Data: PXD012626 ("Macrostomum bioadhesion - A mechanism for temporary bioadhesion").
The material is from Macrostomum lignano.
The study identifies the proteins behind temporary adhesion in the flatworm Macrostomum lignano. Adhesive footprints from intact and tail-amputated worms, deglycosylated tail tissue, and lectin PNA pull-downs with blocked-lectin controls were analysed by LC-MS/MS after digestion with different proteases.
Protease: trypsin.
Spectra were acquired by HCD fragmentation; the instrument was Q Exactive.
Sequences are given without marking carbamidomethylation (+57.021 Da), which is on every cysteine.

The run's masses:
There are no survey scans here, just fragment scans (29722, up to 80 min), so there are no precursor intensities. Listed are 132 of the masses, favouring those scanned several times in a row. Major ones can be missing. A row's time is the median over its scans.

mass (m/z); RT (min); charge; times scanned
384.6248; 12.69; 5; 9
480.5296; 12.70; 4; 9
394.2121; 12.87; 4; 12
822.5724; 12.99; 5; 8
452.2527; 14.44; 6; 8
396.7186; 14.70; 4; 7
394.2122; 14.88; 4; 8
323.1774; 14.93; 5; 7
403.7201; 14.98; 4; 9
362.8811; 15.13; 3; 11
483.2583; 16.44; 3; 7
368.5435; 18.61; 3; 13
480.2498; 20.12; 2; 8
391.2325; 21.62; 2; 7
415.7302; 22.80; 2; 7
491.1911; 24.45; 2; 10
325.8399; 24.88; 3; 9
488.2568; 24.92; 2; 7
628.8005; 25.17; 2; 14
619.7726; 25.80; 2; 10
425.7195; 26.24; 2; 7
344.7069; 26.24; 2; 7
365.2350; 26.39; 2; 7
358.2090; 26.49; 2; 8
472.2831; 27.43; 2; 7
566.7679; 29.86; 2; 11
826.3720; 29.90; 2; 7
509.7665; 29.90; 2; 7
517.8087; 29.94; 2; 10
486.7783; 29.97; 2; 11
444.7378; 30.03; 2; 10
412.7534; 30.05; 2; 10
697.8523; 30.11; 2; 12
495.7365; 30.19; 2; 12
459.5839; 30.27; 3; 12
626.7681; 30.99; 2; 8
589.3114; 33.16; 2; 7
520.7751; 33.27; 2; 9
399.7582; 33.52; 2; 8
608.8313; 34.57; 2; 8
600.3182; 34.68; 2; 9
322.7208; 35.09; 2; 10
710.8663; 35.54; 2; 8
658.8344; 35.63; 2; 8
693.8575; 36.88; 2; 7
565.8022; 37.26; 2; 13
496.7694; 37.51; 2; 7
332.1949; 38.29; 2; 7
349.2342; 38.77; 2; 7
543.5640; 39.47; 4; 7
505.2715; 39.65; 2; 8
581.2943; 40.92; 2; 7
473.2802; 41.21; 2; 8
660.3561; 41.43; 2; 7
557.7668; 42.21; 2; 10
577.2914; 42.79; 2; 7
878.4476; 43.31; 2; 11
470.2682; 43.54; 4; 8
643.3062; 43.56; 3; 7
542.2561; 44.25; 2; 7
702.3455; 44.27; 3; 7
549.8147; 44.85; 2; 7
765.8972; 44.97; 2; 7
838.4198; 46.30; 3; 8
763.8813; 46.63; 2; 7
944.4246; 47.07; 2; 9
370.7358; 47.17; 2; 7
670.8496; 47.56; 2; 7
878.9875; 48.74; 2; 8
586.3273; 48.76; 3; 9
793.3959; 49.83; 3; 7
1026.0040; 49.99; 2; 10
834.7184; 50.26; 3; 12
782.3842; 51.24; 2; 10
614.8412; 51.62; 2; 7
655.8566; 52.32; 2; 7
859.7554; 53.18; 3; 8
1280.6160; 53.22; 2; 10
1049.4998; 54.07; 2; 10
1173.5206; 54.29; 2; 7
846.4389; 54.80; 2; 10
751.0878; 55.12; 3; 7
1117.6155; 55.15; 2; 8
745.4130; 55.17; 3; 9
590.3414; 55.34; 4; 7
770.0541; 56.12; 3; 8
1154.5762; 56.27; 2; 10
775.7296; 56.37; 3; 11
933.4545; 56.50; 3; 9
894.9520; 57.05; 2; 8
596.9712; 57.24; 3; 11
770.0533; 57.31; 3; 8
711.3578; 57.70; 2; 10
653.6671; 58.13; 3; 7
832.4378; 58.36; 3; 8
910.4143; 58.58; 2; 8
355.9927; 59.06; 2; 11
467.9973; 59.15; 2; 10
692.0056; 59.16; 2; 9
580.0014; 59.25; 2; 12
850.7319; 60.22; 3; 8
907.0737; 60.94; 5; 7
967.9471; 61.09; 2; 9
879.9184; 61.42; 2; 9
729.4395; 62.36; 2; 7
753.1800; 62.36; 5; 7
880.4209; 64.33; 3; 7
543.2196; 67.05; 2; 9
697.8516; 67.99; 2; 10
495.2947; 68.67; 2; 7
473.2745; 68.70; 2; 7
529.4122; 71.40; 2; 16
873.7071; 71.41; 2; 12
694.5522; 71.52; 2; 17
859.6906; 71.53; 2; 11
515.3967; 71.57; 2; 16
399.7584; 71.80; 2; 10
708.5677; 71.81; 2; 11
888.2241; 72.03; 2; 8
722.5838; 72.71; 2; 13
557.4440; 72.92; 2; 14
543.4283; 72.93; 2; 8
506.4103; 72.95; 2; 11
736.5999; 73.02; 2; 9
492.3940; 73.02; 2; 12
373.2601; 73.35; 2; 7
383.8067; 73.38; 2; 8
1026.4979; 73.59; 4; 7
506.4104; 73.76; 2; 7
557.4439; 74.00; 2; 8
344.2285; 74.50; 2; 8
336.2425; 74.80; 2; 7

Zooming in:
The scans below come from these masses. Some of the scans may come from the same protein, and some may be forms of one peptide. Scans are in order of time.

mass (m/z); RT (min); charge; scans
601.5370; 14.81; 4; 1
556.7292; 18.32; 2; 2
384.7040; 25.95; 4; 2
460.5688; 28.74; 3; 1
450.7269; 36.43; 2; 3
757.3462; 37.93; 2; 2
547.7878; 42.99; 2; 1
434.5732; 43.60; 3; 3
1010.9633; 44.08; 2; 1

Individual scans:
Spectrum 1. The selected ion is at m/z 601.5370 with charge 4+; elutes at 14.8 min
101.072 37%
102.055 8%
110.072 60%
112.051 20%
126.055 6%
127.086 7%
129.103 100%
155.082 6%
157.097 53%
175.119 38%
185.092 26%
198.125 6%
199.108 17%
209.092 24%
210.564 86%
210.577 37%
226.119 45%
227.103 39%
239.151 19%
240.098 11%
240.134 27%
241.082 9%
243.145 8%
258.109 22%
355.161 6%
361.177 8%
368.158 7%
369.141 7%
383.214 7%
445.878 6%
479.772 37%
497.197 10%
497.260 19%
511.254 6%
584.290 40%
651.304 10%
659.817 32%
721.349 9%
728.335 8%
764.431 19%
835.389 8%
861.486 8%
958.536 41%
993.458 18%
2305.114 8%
Candidates: unknown

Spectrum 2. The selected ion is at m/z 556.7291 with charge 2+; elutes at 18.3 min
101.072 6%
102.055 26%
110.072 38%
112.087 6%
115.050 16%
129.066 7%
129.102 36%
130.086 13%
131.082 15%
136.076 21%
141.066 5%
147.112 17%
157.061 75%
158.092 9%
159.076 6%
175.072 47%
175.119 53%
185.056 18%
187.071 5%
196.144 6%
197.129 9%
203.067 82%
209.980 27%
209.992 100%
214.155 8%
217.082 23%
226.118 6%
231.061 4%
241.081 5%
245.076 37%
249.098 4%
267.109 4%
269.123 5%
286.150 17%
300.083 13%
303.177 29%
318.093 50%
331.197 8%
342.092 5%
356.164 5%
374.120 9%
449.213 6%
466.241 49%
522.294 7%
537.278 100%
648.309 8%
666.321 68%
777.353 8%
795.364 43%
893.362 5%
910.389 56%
Candidates:
  SDDEEAYQR (confident, 99%)
From: Large ribosomal subunit protein uL18 (A0A1I8HZ64)
Peak assignments:
imm(Q)	101.072
imm(E)	102.055
imm(R-NH3)	112.087
imm(Y)	136.076
y1-NH3+	158.092
a2+	175.072
y1+	175.119
b2-H2O+	185.056
b2+	203.067
internal-DE-CO	217.082
internal-DD	231.061
internal-DE	245.076
y2-NH3+	286.150
b3-H2O+	300.083
y2+	303.177
b3+	318.093
internal-DEE	374.120
y3-NH3+	449.213
y3+	466.241
y4+	537.278
y5-H2O+	648.309
y5+	666.321
y6-H2O+	777.353
y6+	795.364
y7-NH3+	893.362
y7+	910.389

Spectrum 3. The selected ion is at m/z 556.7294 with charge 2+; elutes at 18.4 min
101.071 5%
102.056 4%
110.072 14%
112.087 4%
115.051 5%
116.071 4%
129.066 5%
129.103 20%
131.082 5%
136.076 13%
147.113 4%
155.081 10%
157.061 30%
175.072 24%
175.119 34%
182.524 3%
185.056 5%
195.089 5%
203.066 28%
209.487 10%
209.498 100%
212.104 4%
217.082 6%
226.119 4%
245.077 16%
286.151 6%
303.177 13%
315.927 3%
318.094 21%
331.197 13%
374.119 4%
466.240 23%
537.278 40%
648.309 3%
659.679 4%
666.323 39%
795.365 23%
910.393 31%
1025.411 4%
The same precursor as scan 2 and at about the same time. Recurring here: that scan's b3+, y1+, y2+, y3+, y4+, y5+, y6+ and y7+.
Candidates:
  SDDEEAYQR (confident, 99%)
From: Large ribosomal subunit protein uL18 (A0A1I8HZ64)
Peak assignments:
imm(Q)	101.071
imm(E)	102.056
imm(R-NH3)	112.087
imm(Y)	136.076
a2+	175.072
y1+	175.119
b2-H2O+	185.056
b2+	203.066
internal-DE-CO	217.082
internal-DE	245.077
y2-NH3+	286.151
y2+	303.177
b3+	318.094
internal-DEE	374.119
y3+	466.240
y4+	537.278
y5-H2O+	648.309
y5+	666.323
y6+	795.365
y7+	910.393
y8+	1025.411

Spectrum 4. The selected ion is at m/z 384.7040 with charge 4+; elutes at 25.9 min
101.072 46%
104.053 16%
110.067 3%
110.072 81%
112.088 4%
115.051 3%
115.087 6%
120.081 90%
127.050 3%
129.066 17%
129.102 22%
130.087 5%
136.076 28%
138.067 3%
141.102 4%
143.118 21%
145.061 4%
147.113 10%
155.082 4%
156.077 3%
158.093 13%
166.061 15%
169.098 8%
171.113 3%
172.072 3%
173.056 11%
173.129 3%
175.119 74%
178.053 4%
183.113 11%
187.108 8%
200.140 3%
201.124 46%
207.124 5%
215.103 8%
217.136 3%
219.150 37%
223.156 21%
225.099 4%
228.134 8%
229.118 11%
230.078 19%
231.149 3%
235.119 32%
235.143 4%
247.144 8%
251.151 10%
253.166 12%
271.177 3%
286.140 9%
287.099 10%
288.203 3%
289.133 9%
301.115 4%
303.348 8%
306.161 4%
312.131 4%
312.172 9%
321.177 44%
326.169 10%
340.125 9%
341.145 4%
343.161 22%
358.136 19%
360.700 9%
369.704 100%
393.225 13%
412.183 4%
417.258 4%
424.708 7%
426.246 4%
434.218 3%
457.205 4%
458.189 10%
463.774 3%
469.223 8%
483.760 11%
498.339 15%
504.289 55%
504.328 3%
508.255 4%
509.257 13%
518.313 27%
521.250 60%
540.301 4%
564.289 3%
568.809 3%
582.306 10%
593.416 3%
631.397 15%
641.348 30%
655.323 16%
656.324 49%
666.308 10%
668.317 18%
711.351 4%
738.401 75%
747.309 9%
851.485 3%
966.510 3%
Candidates:
  GAVDGGLDIPHSNKR (confident, 99%)
From: Large ribosomal subunit protein uL18 (A0A1I8HZ64)
Peak assignments:
a2+	101.072
imm(H)	110.072
imm(R-NH3)	112.088
internal-GG	115.051
b2+	129.066
internal-AV-CO	143.118
internal-DG-CO	145.061
y1-NH3+	158.093
internal-AV	171.113
internal-DG	173.056
y1+	175.119
internal-VD-CO	187.108
a3+	200.140
internal-LD-CO	201.124
internal-PH-CO	207.124
internal-VD	215.103
internal-HS	225.099
b3+	228.134
internal-LD	229.118
internal-DGG	230.078
internal-PH	235.119
internal-AVD	286.140
y5-H2O++	312.172
y5++	321.177
internal-DIP	326.169
b4+	343.161
y6-H2O++	360.700
y6++	369.704
y3+	417.258
y7++	426.246
b6+	457.205
y8++	483.760
y4+	504.289
y9++	540.301
internal-PHSNK	564.289
y10++	568.809
y5+	641.348
y6+	738.401
y7+	851.485
y8+	966.510

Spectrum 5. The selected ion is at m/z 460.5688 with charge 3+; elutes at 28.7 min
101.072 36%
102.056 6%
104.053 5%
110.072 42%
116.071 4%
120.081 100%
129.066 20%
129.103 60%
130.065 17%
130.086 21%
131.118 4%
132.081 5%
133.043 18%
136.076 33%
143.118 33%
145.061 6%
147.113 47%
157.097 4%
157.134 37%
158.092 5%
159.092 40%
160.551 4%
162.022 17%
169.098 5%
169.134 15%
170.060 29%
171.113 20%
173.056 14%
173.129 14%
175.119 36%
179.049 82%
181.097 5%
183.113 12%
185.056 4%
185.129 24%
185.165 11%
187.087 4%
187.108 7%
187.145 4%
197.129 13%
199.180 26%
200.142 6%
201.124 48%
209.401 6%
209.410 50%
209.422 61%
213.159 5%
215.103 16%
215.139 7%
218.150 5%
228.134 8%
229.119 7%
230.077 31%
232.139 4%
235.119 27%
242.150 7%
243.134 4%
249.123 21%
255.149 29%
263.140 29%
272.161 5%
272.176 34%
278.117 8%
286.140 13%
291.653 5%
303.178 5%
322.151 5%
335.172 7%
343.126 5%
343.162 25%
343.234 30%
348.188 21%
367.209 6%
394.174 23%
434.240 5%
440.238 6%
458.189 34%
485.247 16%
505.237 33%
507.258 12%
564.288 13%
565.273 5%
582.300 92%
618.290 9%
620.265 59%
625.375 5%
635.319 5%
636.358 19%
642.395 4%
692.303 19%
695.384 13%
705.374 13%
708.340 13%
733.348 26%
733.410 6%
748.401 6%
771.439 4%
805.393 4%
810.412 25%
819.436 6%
Against scan 4, the neutral mass is about 156.10 Da lighter. Recurring here: that scan's b2+, b3+ and b4+. Shifted by that mass, divided by the ion's charge: that scan's y4+ to 348.188 (y3+ here), y5+ to 485.247 (y4+ here), y6+ to 582.300 (y5+ here), y6++ to 291.653 (y5++ here), y7+ to 695.384 (y6+ here).
Candidates:
  GAVDGGLDIPHSNK (confident, 99%)
From: Large ribosomal subunit protein uL18 (A0A1I8HZ64)
Peak assignments:
a2+	101.072
imm(H)	110.072
b2+	129.066
y1-H2O+	129.103
y1-NH3+	130.086
y1+	147.113
a3+	200.142
b3+	228.134
internal-DGG	230.077
internal-AVD	286.140
y5++	291.653
internal-PHS	322.151
b4+	343.162
y3+	348.188
y4+	485.247
y5-H2O+	564.288
y5-NH3+	565.273
y5+	582.300
y6+	695.384
y7+	810.412

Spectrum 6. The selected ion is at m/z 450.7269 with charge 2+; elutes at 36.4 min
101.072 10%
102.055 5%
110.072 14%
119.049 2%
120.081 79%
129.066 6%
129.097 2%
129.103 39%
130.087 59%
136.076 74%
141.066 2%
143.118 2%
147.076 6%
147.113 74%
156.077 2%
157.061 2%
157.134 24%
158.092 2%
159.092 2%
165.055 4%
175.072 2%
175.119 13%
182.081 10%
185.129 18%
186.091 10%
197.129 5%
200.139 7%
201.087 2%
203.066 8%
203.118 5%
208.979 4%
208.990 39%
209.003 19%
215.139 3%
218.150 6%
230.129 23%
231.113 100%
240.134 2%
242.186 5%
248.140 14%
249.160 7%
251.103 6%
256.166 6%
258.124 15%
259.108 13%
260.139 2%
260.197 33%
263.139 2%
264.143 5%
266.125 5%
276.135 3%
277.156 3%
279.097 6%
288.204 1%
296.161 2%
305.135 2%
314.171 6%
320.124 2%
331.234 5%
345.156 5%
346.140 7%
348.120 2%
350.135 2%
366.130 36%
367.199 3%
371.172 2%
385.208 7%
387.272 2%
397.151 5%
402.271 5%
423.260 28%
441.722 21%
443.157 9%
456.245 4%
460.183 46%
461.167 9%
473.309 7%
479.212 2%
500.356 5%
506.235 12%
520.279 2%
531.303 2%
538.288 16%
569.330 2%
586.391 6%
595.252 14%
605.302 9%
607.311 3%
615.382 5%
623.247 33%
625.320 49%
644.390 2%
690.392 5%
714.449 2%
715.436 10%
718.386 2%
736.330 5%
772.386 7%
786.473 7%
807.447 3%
Candidates:
  QFSDYLK (confident, 99%)
From: Large ribosomal subunit protein uL18 (A0A1I8HZ64)
Peak assignments:
a1+	101.072
imm(F)	120.081
y1-H2O+	129.103
y1-NH3+	130.087
imm(Y)	136.076
y1+	147.113
internal-SD-CO	175.072
internal-SD	203.066
y2-H2O+	242.186
a2+	248.140
internal-YL-CO	249.160
internal-DY-CO	251.103
b2-H2O+	258.124
b2-NH3+	259.108
y2+	260.197
b2+	276.135
internal-YL	277.156
internal-DY	279.097
b3-H2O+	345.156
b3-NH3+	346.140
internal-SDY-H2O	348.120
internal-FSD	350.135
internal-SDY	366.130
y3+	423.260
parent-H2O++	441.722
b4-H2O+	460.183
b4-NH3+	461.167
internal-SDYL	479.212
y4-H2O+	520.279
y4+	538.288
y5-H2O+	607.311
b5-H2O+	623.247
y5+	625.320
b6-H2O+	736.330
y6+	772.386

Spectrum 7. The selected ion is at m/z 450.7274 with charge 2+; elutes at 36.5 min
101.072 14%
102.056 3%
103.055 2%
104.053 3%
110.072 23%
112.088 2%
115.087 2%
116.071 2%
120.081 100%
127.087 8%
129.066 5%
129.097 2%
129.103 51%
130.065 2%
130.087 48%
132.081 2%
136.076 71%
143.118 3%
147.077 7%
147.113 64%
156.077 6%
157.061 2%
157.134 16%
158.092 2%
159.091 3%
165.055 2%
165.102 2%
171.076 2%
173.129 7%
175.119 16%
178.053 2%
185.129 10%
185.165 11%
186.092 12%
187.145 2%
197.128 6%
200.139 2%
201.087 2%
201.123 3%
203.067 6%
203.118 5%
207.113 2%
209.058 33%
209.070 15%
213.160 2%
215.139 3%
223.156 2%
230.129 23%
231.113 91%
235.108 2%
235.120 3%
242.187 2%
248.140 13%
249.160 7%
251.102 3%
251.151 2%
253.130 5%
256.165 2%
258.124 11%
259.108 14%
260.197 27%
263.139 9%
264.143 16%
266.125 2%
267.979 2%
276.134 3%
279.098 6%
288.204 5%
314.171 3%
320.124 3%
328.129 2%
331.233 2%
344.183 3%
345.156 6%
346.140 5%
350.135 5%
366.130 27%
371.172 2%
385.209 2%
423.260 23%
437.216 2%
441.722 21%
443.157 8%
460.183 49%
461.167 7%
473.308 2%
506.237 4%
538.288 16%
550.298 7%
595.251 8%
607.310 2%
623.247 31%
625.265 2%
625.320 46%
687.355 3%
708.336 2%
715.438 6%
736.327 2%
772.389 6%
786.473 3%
The same precursor as scan 6 and at about the same time. The peaks in common include that scan's b2+, y1+, y2+, y3+, y4+, y5+ and y6+.
Candidates:
  QFSDYLK (confident, 99%)
From: Large ribosomal subunit protein uL18 (A0A1I8HZ64)
Peak assignments:
a1+	101.072
imm(F)	120.081
y1-H2O+	129.103
y1-NH3+	130.087
imm(Y)	136.076
y1+	147.113
internal-SD	203.067
internal-FS-CO	207.113
internal-FS	235.108
y2-H2O+	242.187
a2+	248.140
internal-DY-CO	251.102
b2-H2O+	258.124
b2-NH3+	259.108
y2+	260.197
b2+	276.134
internal-DY	279.098
b3-H2O+	345.156
b3-NH3+	346.140
internal-FSD	350.135
internal-SDY	366.130
y3+	423.260
parent-H2O++	441.722
b4-H2O+	460.183
b4-NH3+	461.167
y4+	538.288
y5-H2O+	607.310
b5-H2O+	623.247
y5+	625.320
b6-H2O+	736.327
y6+	772.389

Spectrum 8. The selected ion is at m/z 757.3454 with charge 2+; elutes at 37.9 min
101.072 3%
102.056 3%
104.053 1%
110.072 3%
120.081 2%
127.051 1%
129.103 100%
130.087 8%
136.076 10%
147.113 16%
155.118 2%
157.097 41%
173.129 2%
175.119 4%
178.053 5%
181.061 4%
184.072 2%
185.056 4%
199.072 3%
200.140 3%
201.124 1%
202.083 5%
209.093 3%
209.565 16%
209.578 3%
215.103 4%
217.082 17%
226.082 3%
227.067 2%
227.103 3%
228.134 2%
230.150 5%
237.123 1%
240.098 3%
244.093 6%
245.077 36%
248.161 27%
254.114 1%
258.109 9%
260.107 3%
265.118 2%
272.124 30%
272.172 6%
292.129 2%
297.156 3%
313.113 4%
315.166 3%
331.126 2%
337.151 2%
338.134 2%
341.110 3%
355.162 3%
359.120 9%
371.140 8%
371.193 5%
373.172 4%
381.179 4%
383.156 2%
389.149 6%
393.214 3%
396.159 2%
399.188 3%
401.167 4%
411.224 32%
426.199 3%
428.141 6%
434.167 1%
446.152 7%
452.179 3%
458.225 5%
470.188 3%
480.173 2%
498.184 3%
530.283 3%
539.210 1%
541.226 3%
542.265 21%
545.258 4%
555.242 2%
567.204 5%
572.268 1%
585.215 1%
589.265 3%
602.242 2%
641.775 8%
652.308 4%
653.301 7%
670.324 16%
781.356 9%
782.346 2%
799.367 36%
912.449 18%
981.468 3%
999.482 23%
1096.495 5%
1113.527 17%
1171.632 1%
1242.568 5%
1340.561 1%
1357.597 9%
Candidates:
  GVDENSIEQMYTK (confident, 99%)
From: Large ribosomal subunit protein uL18 (A0A1I8HZ64)
Peak assignments:
imm(Q)	101.072
imm(E)	102.056
imm(M)	104.053
a2+	129.103
y1-NH3+	130.087
imm(Y)	136.076
y1+	147.113
b2+	157.097
internal-SI-CO	173.129
internal-NS-H2O	184.072
internal-SI	201.124
internal-NS	202.083
internal-VD	215.103
internal-DE-CO	217.082
internal-EN-H2O	226.082
internal-DE-H2O	227.067
y2-H2O+	230.150
internal-YT-CO	237.123
internal-EQ-H2O	240.098
internal-EN	244.093
internal-DE	245.077
y2+	248.161
b3-H2O+	254.114
internal-EQ	258.109
internal-QM	260.107
internal-YT	265.118
b3+	272.124
internal-NSI-H2O	297.156
internal-ENS-H2O	313.113
internal-NSI	315.166
internal-ENS	331.126
internal-DEN-H2O	341.110
internal-DEN	359.120
internal-EQM-H2O	371.140
internal-IEQ	371.193
a4+	373.172
b4-H2O+	383.156
internal-EQM	389.149
y3-H2O+	393.214
internal-MYT	396.159
b4+	401.167
y3+	411.224
internal-DENS	446.152
internal-SIEQ	458.225
b5-NH3+	498.184
y4+	542.265
b6-NH3+	585.215
b6+	602.242
y5-H2O+	652.308
y5-NH3+	653.301
y5+	670.324
y6-H2O+	781.356
y6-NH3+	782.346
y6+	799.367
y7+	912.449
y8-H2O+	981.468
y8+	999.482
y9-NH3+	1096.495
y9+	1113.527
y10+	1242.568
y11-NH3+	1340.561
y11+	1357.597

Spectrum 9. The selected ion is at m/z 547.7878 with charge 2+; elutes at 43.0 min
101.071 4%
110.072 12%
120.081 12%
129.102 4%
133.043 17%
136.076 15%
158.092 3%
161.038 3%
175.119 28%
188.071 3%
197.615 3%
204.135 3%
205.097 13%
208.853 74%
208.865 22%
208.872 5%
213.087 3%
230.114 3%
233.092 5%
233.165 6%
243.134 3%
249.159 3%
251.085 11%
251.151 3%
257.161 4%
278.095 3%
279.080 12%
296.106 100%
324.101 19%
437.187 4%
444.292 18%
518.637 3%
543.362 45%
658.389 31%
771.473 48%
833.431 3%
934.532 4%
Candidates:
  CYLDVGLVR (confident, 99%)
From: Large ribosomal subunit protein uL18 (A0A1I8HZ64)
Peak assignments:
a1+	133.043
imm(Y)	136.076
y1-NH3+	158.092
y1+	175.119
y2-NH3+	257.161
a2+	296.106
b2+	324.101
b3+	437.187
y4+	444.292
y5+	543.362
y6+	658.389
y7+	771.473
y8+	934.532

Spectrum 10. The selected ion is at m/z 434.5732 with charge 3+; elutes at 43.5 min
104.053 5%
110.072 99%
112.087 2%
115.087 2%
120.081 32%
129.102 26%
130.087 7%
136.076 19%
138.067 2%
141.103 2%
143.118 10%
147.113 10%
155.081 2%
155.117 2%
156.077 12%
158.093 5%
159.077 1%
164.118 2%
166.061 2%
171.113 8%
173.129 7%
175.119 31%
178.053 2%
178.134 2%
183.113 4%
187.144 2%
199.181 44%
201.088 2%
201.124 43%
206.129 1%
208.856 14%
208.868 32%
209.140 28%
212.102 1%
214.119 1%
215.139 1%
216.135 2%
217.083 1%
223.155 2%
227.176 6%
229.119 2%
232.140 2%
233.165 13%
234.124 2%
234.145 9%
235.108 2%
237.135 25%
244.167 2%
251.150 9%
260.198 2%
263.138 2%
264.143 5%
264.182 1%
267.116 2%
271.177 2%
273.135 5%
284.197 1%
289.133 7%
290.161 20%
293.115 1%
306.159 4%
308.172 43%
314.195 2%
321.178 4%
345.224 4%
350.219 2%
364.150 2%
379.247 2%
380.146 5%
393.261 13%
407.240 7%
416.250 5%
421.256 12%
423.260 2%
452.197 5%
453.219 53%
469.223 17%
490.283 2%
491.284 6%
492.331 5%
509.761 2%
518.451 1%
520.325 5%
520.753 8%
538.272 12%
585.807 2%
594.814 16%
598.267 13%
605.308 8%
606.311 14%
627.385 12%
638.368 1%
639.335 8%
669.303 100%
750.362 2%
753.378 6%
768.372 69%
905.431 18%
Candidates:
  ILGLHVAEYMR (confident, 99%)
From: Large ribosomal subunit protein uL18 (A0A1I8HZ64)
Peak assignments:
imm(M)	104.053
imm(H)	110.072
imm(R-NH3)	112.087
imm(Y)	136.076
internal-LG-CO	143.118
y1-NH3+	158.093
internal-LG	171.113
y1+	175.119
a2+	199.181
internal-AE	201.088
internal-HV-CO	209.140
internal-LH-CO	223.155
b2+	227.176
internal-HV	237.135
internal-LH	251.150
b3+	284.197
y2-NH3+	289.133
internal-EY	293.115
y2+	306.159
internal-GLH	308.172
internal-LHV	350.219
internal-AEY	364.150
internal-GLHV	407.240
internal-LGLH	421.256
y3-NH3+	452.197
y7++	453.219
y3+	469.223
y8++	509.761
y9++	538.272
y10-H2O++	585.807
y10++	594.814
y4+	598.267
y5+	669.303
y6-H2O+	750.362
y6+	768.372
y7+	905.431

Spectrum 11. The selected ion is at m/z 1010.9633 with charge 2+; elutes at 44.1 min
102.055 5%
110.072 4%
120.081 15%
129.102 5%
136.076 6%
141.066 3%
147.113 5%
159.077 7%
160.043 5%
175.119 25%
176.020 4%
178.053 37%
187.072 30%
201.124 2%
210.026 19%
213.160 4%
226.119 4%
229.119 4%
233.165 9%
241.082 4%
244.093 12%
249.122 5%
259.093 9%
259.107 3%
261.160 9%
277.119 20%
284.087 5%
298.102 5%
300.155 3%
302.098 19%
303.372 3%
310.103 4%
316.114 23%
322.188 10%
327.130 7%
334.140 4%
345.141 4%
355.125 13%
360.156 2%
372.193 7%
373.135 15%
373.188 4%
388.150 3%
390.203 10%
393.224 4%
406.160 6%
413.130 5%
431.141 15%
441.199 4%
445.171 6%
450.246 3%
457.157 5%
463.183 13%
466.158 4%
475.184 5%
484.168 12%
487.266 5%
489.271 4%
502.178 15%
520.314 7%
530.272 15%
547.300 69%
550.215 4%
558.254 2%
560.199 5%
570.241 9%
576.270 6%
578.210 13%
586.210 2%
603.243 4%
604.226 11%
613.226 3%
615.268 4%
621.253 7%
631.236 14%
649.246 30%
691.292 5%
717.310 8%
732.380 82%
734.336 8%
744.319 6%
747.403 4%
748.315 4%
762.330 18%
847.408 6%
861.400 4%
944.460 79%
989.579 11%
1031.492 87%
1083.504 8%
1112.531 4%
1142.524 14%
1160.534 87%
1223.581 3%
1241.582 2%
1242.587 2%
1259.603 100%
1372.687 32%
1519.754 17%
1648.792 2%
Candidates:
  ADGEEFIVESPDGQPGAFR (confident, 99%)
From: Large ribosomal subunit protein uL18 (A0A1I8HZ64)
Peak assignments:
imm(E)	102.055
imm(F)	120.081
a2+	159.077
y1+	175.119
b2+	187.072
internal-VE-CO	201.124
internal-IV	213.160
internal-QP	226.119
internal-VE	229.119
internal-FI-CO	233.165
internal-EE-H2O	241.082
b3+	244.093
internal-EF-CO	249.122
internal-EE	259.093
internal-EF-H2O	259.107
internal-FI	261.160
internal-EF	277.119
internal-DGE-H2O	284.087
internal-GEE-H2O	298.102
internal-DGE	302.098
internal-GEE	316.114
y2+	322.188
a4+	345.141
b4-H2O+	355.125
internal-EFI-H2O	372.193
b4+	373.135
internal-PGAF	373.188
internal-EEF-H2O	388.150
internal-EFI	390.203
y3+	393.224
internal-EEF	406.160
internal-DGEE	431.141
y4+	450.246
internal-GEEF	463.183
b5-H2O+	484.168
internal-EFIV	489.271
b5+	502.178
y5-NH3+	530.272
y5+	547.300
a6+	621.253
b6-H2O+	631.236
b6+	649.246
y7+	732.380
a7+	734.336
b7-H2O+	744.319
b7+	762.330
y8+	847.408
b8+	861.400
y9+	944.460
y10+	1031.492
y11-H2O+	1142.524
y11+	1160.534
y12-H2O+	1241.582
y12-NH3+	1242.587
y12+	1259.603
y13+	1372.687
y14+	1519.754
y15+	1648.792

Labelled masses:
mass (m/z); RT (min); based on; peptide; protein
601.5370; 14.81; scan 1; not assigned; -
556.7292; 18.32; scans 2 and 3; SDDEEAYQR; Large ribosomal subunit protein uL18 (A0A1I8HZ64)
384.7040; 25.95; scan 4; GAVDGGLDIPHSNKR; Large ribosomal subunit protein uL18 (A0A1I8HZ64)
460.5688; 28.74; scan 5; GAVDGGLDIPHSNK; Large ribosomal subunit protein uL18 (A0A1I8HZ64)
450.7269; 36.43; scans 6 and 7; QFSDYLK; Large ribosomal subunit protein uL18 (A0A1I8HZ64)
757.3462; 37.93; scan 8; GVDENSIEQMYTK; Large ribosomal subunit protein uL18 (A0A1I8HZ64)
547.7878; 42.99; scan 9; CYLDVGLVR; Large ribosomal subunit protein uL18 (A0A1I8HZ64)
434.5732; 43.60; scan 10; ILGLHVAEYMR; Large ribosomal subunit protein uL18 (A0A1I8HZ64)
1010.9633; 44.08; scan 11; ADGEEFIVESPDGQPGAFR; Large ribosomal subunit protein uL18 (A0A1I8HZ64)

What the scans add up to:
- Scans 2, 3, 4, 5, 6, 7, 8, 9, 10 and 11: 8 peptides of Large ribosomal subunit protein uL18 (A0A1I8HZ64). These scans cover residues 125-152, 165-179, 199-209, 213-228 and 230-242 of its 311 residues.